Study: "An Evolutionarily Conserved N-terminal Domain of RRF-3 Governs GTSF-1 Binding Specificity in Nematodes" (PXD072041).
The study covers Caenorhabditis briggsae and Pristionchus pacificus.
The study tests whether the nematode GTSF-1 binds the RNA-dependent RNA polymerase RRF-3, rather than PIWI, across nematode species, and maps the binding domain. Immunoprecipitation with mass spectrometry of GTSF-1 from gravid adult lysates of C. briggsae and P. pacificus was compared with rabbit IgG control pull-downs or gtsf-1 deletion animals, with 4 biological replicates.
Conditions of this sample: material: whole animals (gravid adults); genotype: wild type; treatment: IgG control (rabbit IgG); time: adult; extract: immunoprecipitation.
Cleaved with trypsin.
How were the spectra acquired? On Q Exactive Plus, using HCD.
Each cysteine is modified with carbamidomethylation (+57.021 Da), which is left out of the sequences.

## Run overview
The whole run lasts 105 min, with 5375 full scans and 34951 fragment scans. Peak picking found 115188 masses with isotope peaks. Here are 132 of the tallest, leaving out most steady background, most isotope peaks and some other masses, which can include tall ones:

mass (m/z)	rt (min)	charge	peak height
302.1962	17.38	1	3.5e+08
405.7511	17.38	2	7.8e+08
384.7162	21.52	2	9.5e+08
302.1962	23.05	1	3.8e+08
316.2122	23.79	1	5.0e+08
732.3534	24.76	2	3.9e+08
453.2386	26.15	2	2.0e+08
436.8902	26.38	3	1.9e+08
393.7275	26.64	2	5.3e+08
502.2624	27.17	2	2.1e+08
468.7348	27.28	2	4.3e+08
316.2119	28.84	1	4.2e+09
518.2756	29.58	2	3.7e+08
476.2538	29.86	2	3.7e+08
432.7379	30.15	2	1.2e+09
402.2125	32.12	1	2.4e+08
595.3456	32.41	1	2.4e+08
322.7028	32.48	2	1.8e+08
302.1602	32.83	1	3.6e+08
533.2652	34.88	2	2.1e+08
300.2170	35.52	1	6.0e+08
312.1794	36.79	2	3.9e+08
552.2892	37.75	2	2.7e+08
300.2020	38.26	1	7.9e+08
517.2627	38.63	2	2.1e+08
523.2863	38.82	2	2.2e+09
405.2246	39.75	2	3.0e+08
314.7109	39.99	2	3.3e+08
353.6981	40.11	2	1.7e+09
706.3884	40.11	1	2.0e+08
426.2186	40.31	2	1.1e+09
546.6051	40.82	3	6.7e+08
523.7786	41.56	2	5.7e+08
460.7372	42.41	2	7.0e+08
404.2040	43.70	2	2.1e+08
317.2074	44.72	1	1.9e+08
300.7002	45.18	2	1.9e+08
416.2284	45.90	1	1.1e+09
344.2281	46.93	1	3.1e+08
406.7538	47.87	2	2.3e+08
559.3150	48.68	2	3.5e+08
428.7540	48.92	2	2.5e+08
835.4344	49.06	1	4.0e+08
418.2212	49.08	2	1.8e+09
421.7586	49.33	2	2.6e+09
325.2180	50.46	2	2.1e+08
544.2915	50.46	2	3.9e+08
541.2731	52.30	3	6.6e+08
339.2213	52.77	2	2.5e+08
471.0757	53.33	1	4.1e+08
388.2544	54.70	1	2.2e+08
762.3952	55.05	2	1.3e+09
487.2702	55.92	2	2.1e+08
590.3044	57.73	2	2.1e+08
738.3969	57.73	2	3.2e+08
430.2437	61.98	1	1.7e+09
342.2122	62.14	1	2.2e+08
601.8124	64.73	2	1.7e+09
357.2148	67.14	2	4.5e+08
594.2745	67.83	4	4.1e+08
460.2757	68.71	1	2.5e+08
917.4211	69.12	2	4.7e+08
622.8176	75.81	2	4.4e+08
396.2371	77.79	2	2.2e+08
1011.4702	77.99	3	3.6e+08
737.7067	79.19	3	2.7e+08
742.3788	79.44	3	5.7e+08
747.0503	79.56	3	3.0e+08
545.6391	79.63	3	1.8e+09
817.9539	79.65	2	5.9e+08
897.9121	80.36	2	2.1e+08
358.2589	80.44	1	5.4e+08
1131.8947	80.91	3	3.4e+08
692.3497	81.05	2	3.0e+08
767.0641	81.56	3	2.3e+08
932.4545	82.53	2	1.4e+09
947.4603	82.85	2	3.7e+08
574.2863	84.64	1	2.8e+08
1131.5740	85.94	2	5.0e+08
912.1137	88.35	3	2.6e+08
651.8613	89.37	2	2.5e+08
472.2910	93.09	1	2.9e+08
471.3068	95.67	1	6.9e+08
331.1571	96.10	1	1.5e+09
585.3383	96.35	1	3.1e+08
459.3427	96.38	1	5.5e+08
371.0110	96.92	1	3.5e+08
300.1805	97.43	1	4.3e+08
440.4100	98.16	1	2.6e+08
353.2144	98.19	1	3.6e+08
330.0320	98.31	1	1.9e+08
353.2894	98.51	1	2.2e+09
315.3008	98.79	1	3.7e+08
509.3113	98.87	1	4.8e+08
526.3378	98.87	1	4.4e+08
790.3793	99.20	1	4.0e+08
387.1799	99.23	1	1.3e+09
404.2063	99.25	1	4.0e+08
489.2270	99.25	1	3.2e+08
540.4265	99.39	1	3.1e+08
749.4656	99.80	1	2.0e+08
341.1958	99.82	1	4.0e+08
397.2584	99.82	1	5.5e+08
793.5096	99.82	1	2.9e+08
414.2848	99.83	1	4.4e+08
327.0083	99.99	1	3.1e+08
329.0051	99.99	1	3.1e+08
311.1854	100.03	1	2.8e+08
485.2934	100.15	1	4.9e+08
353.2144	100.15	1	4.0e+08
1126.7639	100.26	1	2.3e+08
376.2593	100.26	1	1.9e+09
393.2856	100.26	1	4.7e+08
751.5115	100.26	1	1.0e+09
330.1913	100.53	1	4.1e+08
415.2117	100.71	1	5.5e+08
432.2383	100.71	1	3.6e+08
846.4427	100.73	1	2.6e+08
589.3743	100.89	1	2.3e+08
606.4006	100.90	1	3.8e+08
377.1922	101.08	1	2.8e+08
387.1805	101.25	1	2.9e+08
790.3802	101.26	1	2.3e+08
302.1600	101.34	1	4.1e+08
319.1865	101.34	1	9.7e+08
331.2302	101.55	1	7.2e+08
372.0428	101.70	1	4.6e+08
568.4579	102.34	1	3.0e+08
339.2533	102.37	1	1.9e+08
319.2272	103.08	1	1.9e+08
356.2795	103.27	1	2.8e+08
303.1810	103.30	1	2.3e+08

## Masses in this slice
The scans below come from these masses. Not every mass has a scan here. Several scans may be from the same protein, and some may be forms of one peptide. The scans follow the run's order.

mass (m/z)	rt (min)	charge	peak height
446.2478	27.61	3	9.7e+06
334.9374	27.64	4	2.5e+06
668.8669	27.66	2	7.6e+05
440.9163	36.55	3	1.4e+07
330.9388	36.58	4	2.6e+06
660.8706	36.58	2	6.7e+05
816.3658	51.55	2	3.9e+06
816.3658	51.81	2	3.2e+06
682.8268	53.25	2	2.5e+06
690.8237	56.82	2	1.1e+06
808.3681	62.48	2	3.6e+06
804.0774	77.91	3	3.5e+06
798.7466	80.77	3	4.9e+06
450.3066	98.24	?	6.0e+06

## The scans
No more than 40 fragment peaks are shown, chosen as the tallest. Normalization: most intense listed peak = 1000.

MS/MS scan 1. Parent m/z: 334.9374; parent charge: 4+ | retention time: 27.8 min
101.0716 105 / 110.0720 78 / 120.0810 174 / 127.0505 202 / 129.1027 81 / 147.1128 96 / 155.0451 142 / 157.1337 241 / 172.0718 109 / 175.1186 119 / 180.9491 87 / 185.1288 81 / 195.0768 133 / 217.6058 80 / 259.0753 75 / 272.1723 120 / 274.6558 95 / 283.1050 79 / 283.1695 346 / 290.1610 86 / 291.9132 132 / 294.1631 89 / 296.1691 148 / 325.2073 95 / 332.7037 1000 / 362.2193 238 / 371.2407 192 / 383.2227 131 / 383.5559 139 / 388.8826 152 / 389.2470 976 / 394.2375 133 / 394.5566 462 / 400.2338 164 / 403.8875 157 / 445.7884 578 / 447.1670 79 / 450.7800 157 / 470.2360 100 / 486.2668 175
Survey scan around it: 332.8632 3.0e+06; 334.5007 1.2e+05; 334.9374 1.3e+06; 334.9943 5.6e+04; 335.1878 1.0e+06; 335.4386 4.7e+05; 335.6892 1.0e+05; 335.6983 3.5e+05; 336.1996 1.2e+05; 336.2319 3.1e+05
Peptide matches:
#1 GNQM(+15.99)ILVHRPR (0.99)
Protein: Basement membrane-specific heparan sulfate proteoglycan core protein (WBGene00099475, A0A8R1YA67, Pristionchus pacificus)
Assignments:
  101.0716 imm. Q
  110.0720 imm. H
  155.0451 b2-17
  172.0718 b2
  175.1186 y1
  272.1723 y2
  274.6558 y4-17^2+
  283.1050 b3-17
  283.1695 y4^2+
  332.7037 y5^2+
  389.2470 y6^2+
  445.7884 y7^2+
  447.1670 b4

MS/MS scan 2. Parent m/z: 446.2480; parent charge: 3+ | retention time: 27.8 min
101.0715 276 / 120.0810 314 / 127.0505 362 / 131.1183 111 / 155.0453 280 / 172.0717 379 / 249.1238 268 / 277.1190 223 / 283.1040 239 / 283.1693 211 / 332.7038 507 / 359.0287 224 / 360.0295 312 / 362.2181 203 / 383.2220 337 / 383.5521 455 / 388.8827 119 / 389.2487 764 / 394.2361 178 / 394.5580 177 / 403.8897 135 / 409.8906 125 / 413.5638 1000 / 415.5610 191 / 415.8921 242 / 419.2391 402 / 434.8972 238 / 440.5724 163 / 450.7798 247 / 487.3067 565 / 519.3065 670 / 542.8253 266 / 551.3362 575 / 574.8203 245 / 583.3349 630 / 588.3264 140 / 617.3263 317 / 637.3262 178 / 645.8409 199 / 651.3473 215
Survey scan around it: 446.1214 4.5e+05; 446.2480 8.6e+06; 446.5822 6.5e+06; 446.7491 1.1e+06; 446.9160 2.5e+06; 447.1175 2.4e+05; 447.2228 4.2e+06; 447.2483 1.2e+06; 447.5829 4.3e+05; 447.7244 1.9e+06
Same neutral mass as scan 1, at another charge and at about the same time. Recurring here: scan 1's b2, y4^2+, y5^2+ and y6^2+.
Peptide matches:
#1 GNQM(+15.99)ILVHRPR (0.99)
Protein: Basement membrane-specific heparan sulfate proteoglycan core protein (WBGene00099475, A0A8R1YA67, Pristionchus pacificus)
Assignments:
  101.0715 imm. Q
  155.0453 b2-17
  172.0717 b2
  283.1040 b3-17
  283.1693 y4^2+
  332.7038 y5^2+
  389.2487 y6^2+
  440.5724 precursor-17^3+
  487.3067 y8-64^2+
  519.3065 y8^2+
  551.3362 y9-64^2+
  574.8203 y9-17^2+
  583.3349 y9^2+

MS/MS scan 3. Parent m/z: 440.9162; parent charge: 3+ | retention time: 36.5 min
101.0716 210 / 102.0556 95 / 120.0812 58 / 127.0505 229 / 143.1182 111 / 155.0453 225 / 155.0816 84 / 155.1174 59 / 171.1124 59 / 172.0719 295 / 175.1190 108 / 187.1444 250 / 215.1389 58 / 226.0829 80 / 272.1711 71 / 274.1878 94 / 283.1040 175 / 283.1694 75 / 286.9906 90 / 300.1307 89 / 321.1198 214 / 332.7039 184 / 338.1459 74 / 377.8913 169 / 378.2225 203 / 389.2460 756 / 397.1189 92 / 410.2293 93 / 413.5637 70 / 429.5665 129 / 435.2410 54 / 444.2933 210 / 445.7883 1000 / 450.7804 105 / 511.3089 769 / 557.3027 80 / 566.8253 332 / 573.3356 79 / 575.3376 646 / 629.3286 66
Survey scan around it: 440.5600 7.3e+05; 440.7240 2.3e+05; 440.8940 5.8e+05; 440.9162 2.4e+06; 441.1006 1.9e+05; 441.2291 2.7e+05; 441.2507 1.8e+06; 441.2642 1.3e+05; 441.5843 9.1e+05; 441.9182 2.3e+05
Relative to scan 1, the neutral mass is about 15.99 Da lighter. The peaks in common include that scan's b2, y1, y2, y4^2+, y5^2+, y6^2+ and y7^2+.
Peptide matches:
#1 GNQMILVHRPR (0.99)
Protein: Basement membrane-specific heparan sulfate proteoglycan core protein (WBGene00099475, A0A8R1YA67, Pristionchus pacificus)
Assignments:
  101.0716 imm. Q
  155.0453 b2-17
  172.0719 b2
  175.1190 y1
  272.1711 y2
  283.1040 b3-17
  283.1694 y4^2+
  300.1307 b3
  332.7039 y5^2+
  389.2460 y6^2+
  435.2410 precursor-17^3+
  445.7883 y7^2+
  511.3089 y8^2+
  566.8253 y9-17^2+
  575.3376 y9^2+

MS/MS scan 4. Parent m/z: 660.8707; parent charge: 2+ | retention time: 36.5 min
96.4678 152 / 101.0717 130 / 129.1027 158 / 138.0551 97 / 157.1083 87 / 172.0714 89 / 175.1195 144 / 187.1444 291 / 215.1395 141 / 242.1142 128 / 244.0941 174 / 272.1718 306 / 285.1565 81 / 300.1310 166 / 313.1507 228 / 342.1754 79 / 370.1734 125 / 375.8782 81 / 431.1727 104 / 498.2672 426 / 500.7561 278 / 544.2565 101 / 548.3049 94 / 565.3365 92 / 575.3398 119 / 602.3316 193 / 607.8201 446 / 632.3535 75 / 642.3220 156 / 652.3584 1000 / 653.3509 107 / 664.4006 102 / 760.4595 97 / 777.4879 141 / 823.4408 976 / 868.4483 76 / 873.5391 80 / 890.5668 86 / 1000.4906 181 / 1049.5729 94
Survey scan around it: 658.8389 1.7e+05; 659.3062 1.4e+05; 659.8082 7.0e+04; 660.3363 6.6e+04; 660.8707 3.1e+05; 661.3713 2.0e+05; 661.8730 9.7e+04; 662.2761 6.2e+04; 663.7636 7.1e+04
Same neutral mass as scan 3, at another charge and at about the same time. Recurring here: scan 3's b2, b3, y1, y2 and y9^2+.
Peptide matches:
#1 GNQMILVHRPR (0.99)
Protein: Basement membrane-specific heparan sulfate proteoglycan core protein (WBGene00099475, A0A8R1YA67, Pristionchus pacificus)
Assignments:
  101.0717 imm. Q
  157.1083 y1-18
  172.0714 b2
  175.1195 y1
  272.1718 y2
  300.1310 b3
  431.1727 b4
  544.2565 b5
  548.3049 y4-17
  565.3365 y4
  575.3398 y9^2+
  632.3535 y10^2+
  652.3584 precursor-17^2+
  664.4006 y5
  760.4595 y6-17
  777.4879 y6
  873.5391 y7-17
  890.5668 y7
  1049.5729 b9

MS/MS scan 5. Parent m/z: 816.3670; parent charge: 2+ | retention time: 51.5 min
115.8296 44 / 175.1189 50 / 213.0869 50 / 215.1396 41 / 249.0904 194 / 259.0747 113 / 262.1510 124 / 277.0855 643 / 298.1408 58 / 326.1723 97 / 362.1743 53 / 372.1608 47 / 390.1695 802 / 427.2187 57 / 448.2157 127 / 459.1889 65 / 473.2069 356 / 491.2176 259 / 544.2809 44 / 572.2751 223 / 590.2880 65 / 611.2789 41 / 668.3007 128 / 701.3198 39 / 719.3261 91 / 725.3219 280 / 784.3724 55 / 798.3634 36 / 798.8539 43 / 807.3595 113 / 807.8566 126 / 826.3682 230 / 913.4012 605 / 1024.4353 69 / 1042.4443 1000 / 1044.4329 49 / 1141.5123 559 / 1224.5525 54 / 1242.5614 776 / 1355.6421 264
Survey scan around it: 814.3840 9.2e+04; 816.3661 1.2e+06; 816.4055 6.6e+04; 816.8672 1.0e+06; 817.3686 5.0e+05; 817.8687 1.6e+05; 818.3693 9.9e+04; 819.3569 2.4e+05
Peptide matches:
#1 M(+15.99)ELTVESTGGYGESR (0.99)
Protein: Basement membrane-specific heparan sulfate proteoglycan core protein (WBGene00099475, A0A8R1YA67, Pristionchus pacificus)
Assignments:
  175.1189 y1
  213.0869 b2-64
  215.1396 internal-LT
  249.0904 a2
  259.0747 b2-18
  262.1510 y2
  277.0855 b2
  326.1723 b3-64
  362.1743 a3
  372.1608 b3-18
  390.1695 b3
  427.2187 b4-64
  448.2157 y4
  473.2069 b4-18
  491.2176 b4
  572.2751 b5-18
  590.2880 b5
  611.2789 y5
  668.3007 y6
  701.3198 b6-18
  719.3261 b6
  725.3219 y7
  807.3595 precursor-18^2+
  807.8566 precursor-17^2+
  826.3682 y8
  913.4012 y9
  1024.4353 y10-18
  1042.4443 y10
  1141.5123 y11
  1224.5525 y12-18
  1242.5614 y12
  1355.6421 y13

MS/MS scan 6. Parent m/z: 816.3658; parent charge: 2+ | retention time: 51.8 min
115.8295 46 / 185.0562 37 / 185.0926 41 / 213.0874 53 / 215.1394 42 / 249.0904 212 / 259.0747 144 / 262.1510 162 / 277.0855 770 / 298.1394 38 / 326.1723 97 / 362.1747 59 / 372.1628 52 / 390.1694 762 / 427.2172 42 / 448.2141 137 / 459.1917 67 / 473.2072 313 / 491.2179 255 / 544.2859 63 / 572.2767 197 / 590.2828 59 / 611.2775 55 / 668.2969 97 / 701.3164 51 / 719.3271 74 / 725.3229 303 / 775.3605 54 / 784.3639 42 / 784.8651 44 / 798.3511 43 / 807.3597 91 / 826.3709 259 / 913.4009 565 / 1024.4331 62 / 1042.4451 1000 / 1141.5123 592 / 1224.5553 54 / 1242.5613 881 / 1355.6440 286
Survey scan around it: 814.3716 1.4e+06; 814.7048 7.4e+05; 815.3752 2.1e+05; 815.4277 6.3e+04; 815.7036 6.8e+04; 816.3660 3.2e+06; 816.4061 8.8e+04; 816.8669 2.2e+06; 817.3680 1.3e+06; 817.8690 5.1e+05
Same precursor as scan 5 and at about the same time. The peaks in common include scan 5's y6, y7, y8, y9, y10, y11, y12 and y13.
Peptide matches:
#1 M(+15.99)ELTVESTGGYGESR (0.99)
Protein: Basement membrane-specific heparan sulfate proteoglycan core protein (WBGene00099475, A0A8R1YA67, Pristionchus pacificus)
Assignments:
  213.0874 b2-64
  215.1394 internal-LT
  249.0904 a2
  259.0747 b2-18
  262.1510 y2
  277.0855 b2
  326.1723 b3-64
  362.1747 a3
  372.1628 b3-18
  390.1694 b3
  427.2172 b4-64
  448.2141 y4
  473.2072 b4-18
  491.2179 b4
  572.2767 b5-18
  590.2828 b5
  611.2775 y5
  668.2969 y6
  701.3164 b6-18
  719.3271 b6
  725.3229 y7
  784.3639 precursor-64^2+
  784.8651 precursor-64^2+ isotope
  807.3597 precursor-18^2+
  826.3709 y8
  913.4009 y9
  1024.4331 y10-18
  1042.4451 y10
  1141.5123 y11
  1224.5553 y12-18
  1242.5613 y12
  1355.6440 y13

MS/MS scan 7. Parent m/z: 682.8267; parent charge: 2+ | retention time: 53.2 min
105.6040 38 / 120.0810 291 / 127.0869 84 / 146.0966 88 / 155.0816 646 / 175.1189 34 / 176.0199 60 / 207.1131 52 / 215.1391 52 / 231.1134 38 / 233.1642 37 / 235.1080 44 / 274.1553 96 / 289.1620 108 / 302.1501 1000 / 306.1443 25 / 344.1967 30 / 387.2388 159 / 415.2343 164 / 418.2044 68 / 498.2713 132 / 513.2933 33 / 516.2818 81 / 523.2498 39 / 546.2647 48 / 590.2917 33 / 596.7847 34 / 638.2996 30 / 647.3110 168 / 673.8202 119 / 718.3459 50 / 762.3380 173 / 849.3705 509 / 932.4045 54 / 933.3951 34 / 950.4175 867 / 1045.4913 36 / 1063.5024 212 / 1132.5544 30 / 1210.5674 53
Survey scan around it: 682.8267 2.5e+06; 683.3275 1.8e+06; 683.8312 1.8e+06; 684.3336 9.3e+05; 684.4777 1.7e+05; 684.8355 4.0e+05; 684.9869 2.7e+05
Peptide matches:
#1 (+26.02)-AGFLTSDTQEGGR (0.90)
Protein: Basement membrane-specific heparan sulfate proteoglycan core protein (WBGene00099475, A0A8R1YA67, Pristionchus pacificus)
Assignments:
  120.0810 imm. F
  127.0869 a2
  155.0816 b2
  175.1189 y1
  215.1391 internal-LT
  274.1553 a3
  289.1620 y3
  302.1501 b3
  387.2388 a4
  415.2343 b4
  418.2044 y4
  498.2713 b5-18
  516.2818 b5
  523.2498 y10-18^2+
  546.2647 y5
  596.7847 y11-18^2+
  647.3110 y6
  673.8202 precursor-18^2+
  718.3459 b7
  762.3380 y7
  849.3705 y8
  932.4045 y9-18
  933.3951 y9-17
  950.4175 y9
  1045.4913 y10-18
  1063.5024 y10
  1210.5674 y11

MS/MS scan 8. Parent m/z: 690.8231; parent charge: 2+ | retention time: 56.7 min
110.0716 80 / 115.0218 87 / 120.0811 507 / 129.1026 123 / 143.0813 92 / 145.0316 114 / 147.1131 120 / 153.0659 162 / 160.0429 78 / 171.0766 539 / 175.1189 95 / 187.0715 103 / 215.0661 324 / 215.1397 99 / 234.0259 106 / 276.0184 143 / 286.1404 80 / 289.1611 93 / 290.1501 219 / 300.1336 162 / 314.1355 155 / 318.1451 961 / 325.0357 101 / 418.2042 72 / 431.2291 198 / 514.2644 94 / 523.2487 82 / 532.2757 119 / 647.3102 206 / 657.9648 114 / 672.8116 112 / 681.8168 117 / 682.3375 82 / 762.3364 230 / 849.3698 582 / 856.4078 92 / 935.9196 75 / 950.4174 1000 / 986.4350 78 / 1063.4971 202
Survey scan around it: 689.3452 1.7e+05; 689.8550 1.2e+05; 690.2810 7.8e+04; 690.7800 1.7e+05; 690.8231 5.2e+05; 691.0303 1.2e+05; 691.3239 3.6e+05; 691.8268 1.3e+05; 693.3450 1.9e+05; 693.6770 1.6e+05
Compared with scan 7, this peptide measures about 15.99 Da heavier. Recurring here: scan 7's y1, y3, y4, y6, y7, y8, y9 and y10. Shifted by that mass: scan 7's b2 to 171.0766, b3 to 318.1451, b4 to 431.2291, b5 to 532.2757.
Peptide matches:
#1 (+42.01)-AGFLTSDTQEGGR (0.85)
#2 something unlisted (0.15)
Protein: Basement membrane-specific heparan sulfate proteoglycan core protein (WBGene00099475, A0A8R1YA67, Pristionchus pacificus)
Assignments:
  120.0811 imm. F
  143.0813 a2
  153.0659 b2-18
  171.0766 b2
  175.1189 y1
  187.0715 internal-EG
  215.1397 internal-LT
  289.1611 y3
  290.1501 a3
  300.1336 b3-18
  318.1451 b3
  418.2042 y4
  431.2291 b4
  514.2644 b5-18
  523.2487 y10-18^2+
  532.2757 b5
  647.3102 y6
  681.8168 precursor-18^2+
  762.3364 y7
  849.3698 y8
  950.4174 y9
  1063.4971 y10

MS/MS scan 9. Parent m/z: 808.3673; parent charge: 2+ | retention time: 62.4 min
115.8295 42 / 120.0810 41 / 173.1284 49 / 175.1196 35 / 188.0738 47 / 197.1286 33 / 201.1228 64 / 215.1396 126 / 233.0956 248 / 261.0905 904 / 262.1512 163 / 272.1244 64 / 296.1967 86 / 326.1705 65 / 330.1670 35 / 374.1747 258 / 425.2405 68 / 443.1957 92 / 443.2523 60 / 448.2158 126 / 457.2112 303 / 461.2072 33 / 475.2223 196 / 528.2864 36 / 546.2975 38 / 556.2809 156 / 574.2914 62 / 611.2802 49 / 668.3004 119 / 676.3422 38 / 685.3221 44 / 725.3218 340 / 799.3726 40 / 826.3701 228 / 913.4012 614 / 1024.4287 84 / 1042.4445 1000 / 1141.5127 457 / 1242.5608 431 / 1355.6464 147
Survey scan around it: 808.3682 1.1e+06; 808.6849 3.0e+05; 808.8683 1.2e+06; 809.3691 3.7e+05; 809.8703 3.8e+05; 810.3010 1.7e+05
Relative to scan 6, the neutral mass is about 16.00 Da lighter. The peaks in common include scan 6's y6, y7, y8, y9, y10, y11, y12 and y13. Moved by the same mass: that scan's b2 to 261.0905, b3 to 374.1747, b4 to 475.2223, b5 to 574.2914.
Peptide matches:
#1 MELTVESTGGYGESR (0.99)
Protein: Basement membrane-specific heparan sulfate proteoglycan core protein (WBGene00099475, A0A8R1YA67, Pristionchus pacificus)
Assignments:
  173.1284 internal-TV-28
  175.1196 y1
  197.1286 internal-LT-18
  201.1228 internal-TV
  215.1396 internal-LT
  233.0956 a2
  261.0905 b2
  262.1512 y2
  330.1670 internal-TVE
  374.1747 b3
  443.2523 internal-ELTV
  448.2158 y4
  475.2223 b4
  546.2975 a5
  556.2809 b5-18
  574.2914 b5
  611.2802 y5
  668.3004 y6
  685.3221 b6-18
  725.3218 y7
  826.3701 y8
  913.4012 y9
  1024.4287 y10-18
  1042.4445 y10
  1141.5127 y11
  1242.5608 y12
  1355.6464 y13

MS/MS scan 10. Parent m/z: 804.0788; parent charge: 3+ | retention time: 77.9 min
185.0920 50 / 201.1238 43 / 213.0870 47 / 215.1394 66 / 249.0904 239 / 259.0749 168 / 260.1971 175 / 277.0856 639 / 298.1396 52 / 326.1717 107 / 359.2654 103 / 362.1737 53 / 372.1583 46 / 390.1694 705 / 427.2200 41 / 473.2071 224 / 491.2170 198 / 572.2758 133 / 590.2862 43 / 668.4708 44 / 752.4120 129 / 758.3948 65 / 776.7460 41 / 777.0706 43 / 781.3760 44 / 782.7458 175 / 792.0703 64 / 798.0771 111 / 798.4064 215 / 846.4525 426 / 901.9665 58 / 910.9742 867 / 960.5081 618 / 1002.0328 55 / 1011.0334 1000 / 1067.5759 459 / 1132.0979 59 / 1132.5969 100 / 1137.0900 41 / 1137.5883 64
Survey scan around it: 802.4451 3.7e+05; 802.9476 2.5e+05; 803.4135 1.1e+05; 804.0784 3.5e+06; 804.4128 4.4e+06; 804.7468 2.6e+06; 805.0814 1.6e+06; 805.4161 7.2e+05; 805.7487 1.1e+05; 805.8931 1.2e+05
Relative to scan 5, the neutral mass is about 778.50 Da heavier. The peaks in common include scan 5's b2, b3, b4 and b5.
Peptide matches:
#1 M(+15.99)ELTVESTGGYGESREPLVVLK (0.90)
Protein: Basement membrane-specific heparan sulfate proteoglycan core protein (WBGene00099475, A0A8R1YA67, Pristionchus pacificus)
Assignments:
  201.1238 internal-TV
  213.0870 b2-64
  215.1394 internal-LT
  249.0904 a2
  259.0749 b2-18
  260.1971 y2
  277.0856 b2
  326.1717 b3-64
  359.2654 y3
  362.1737 a3
  372.1583 b3-18
  390.1694 b3
  427.2200 b4-64
  473.2071 b4-18
  491.2170 b4
  572.2758 b5-18
  590.2862 b5
  668.4708 y6
  752.4120 y14^2+
  782.7458 precursor-64^3+
  798.0771 precursor-18^3+
  798.4064 precursor-17^3+
  846.4525 y16^2+
  901.9665 y17-18^2+
  910.9742 y17^2+
  960.5081 y18^2+
  1002.0328 y19-18^2+
  1011.0334 y19^2+
  1067.5759 y20^2+
  1132.0979 y21^2+
  1132.5969 y21^2+ isotope

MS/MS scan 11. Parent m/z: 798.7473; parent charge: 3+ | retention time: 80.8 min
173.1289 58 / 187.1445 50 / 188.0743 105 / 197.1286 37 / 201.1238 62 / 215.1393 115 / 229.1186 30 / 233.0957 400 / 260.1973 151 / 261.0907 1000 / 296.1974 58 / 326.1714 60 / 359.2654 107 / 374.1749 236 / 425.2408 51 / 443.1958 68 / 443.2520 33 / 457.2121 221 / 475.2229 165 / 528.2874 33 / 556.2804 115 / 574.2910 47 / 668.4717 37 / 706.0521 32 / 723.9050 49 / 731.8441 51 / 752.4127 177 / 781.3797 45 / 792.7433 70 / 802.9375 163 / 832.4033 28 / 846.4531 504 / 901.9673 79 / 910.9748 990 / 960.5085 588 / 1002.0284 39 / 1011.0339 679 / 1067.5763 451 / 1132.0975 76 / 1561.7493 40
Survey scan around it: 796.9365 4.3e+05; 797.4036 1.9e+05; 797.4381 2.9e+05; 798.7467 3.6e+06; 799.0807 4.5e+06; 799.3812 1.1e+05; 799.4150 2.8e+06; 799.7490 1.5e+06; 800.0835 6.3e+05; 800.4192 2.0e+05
Relative to scan 10, the neutral mass is about 15.99 Da lighter. The peaks in common include that scan's y6, y14^2+, y16^2+, y17^2+, y18^2+, y19^2+, y20^2+ and y21^2+. Moved by the same mass: scan 10's b2 to 261.0907, b3 to 374.1749, b4 to 475.2229, b5 to 574.2910.
Peptide matches:
#1 MELTVESTGGYGESREPLVVLK (0.99)
Protein: Basement membrane-specific heparan sulfate proteoglycan core protein (WBGene00099475, A0A8R1YA67, Pristionchus pacificus)
Assignments:
  173.1289 internal-TV-28
  187.1445 internal-LT-28
  197.1286 internal-LT-18
  201.1238 internal-TV
  215.1393 internal-LT
  229.1186 internal-VE
  233.0957 a2
  260.1973 y2
  261.0907 b2
  359.2654 y3
  374.1749 b3
  443.2520 internal-ELTV
  457.2121 b4-18
  475.2229 b4
  556.2804 b5-18
  574.2910 b5
  668.4717 y6
  723.9050 y13^2+
  752.4127 y14^2+
  792.7433 precursor-18^3+
  802.9375 y15^2+
  846.4531 y16^2+
  901.9673 y17-18^2+
  910.9748 y17^2+
  960.5085 y18^2+
  1002.0284 y19-18^2+
  1011.0339 y19^2+
  1067.5763 y20^2+
  1132.0975 y21^2+

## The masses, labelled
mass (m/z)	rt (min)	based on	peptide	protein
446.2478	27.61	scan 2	GNQM(+15.99)ILVHRPR	Basement membrane-specific heparan sulfate proteoglycan core protein (A0A8R1YA67)
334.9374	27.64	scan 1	GNQM(+15.99)ILVHRPR	Basement membrane-specific heparan sulfate proteoglycan core protein (A0A8R1YA67)
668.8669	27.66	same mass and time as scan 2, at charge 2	GNQM(+15.99)ILVHRPR	Basement membrane-specific heparan sulfate proteoglycan core protein (A0A8R1YA67)
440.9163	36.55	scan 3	GNQMILVHRPR	Basement membrane-specific heparan sulfate proteoglycan core protein (A0A8R1YA67)
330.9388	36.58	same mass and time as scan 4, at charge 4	GNQMILVHRPR	Basement membrane-specific heparan sulfate proteoglycan core protein (A0A8R1YA67)
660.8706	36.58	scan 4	GNQMILVHRPR	Basement membrane-specific heparan sulfate proteoglycan core protein (A0A8R1YA67)
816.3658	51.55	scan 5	M(+15.99)ELTVESTGGYGESR	Basement membrane-specific heparan sulfate proteoglycan core protein (A0A8R1YA67)
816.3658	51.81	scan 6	M(+15.99)ELTVESTGGYGESR	Basement membrane-specific heparan sulfate proteoglycan core protein (A0A8R1YA67)
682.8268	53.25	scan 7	(+26.02)-AGFLTSDTQEGGR	Basement membrane-specific heparan sulfate proteoglycan core protein (A0A8R1YA67)
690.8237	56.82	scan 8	(+42.01)-AGFLTSDTQEGGR	Basement membrane-specific heparan sulfate proteoglycan core protein (A0A8R1YA67)
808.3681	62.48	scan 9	MELTVESTGGYGESR	Basement membrane-specific heparan sulfate proteoglycan core protein (A0A8R1YA67)
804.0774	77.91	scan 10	M(+15.99)ELTVESTGGYGESREPLVVLK	Basement membrane-specific heparan sulfate proteoglycan core protein (A0A8R1YA67)
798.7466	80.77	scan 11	MELTVESTGGYGESREPLVVLK	Basement membrane-specific heparan sulfate proteoglycan core protein (A0A8R1YA67)
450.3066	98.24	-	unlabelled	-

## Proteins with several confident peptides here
- Scans 1, 2, 3, 4, 5, 6, 7, 8, 9, 10 and 11: 4 peptides of Basement membrane-specific heparan sulfate proteoglycan core protein (WBGene00099475, A0A8R1YA67, Pristionchus pacificus). These scans cover residues 1407-1419 and 1439-1471 of its 4748 residues.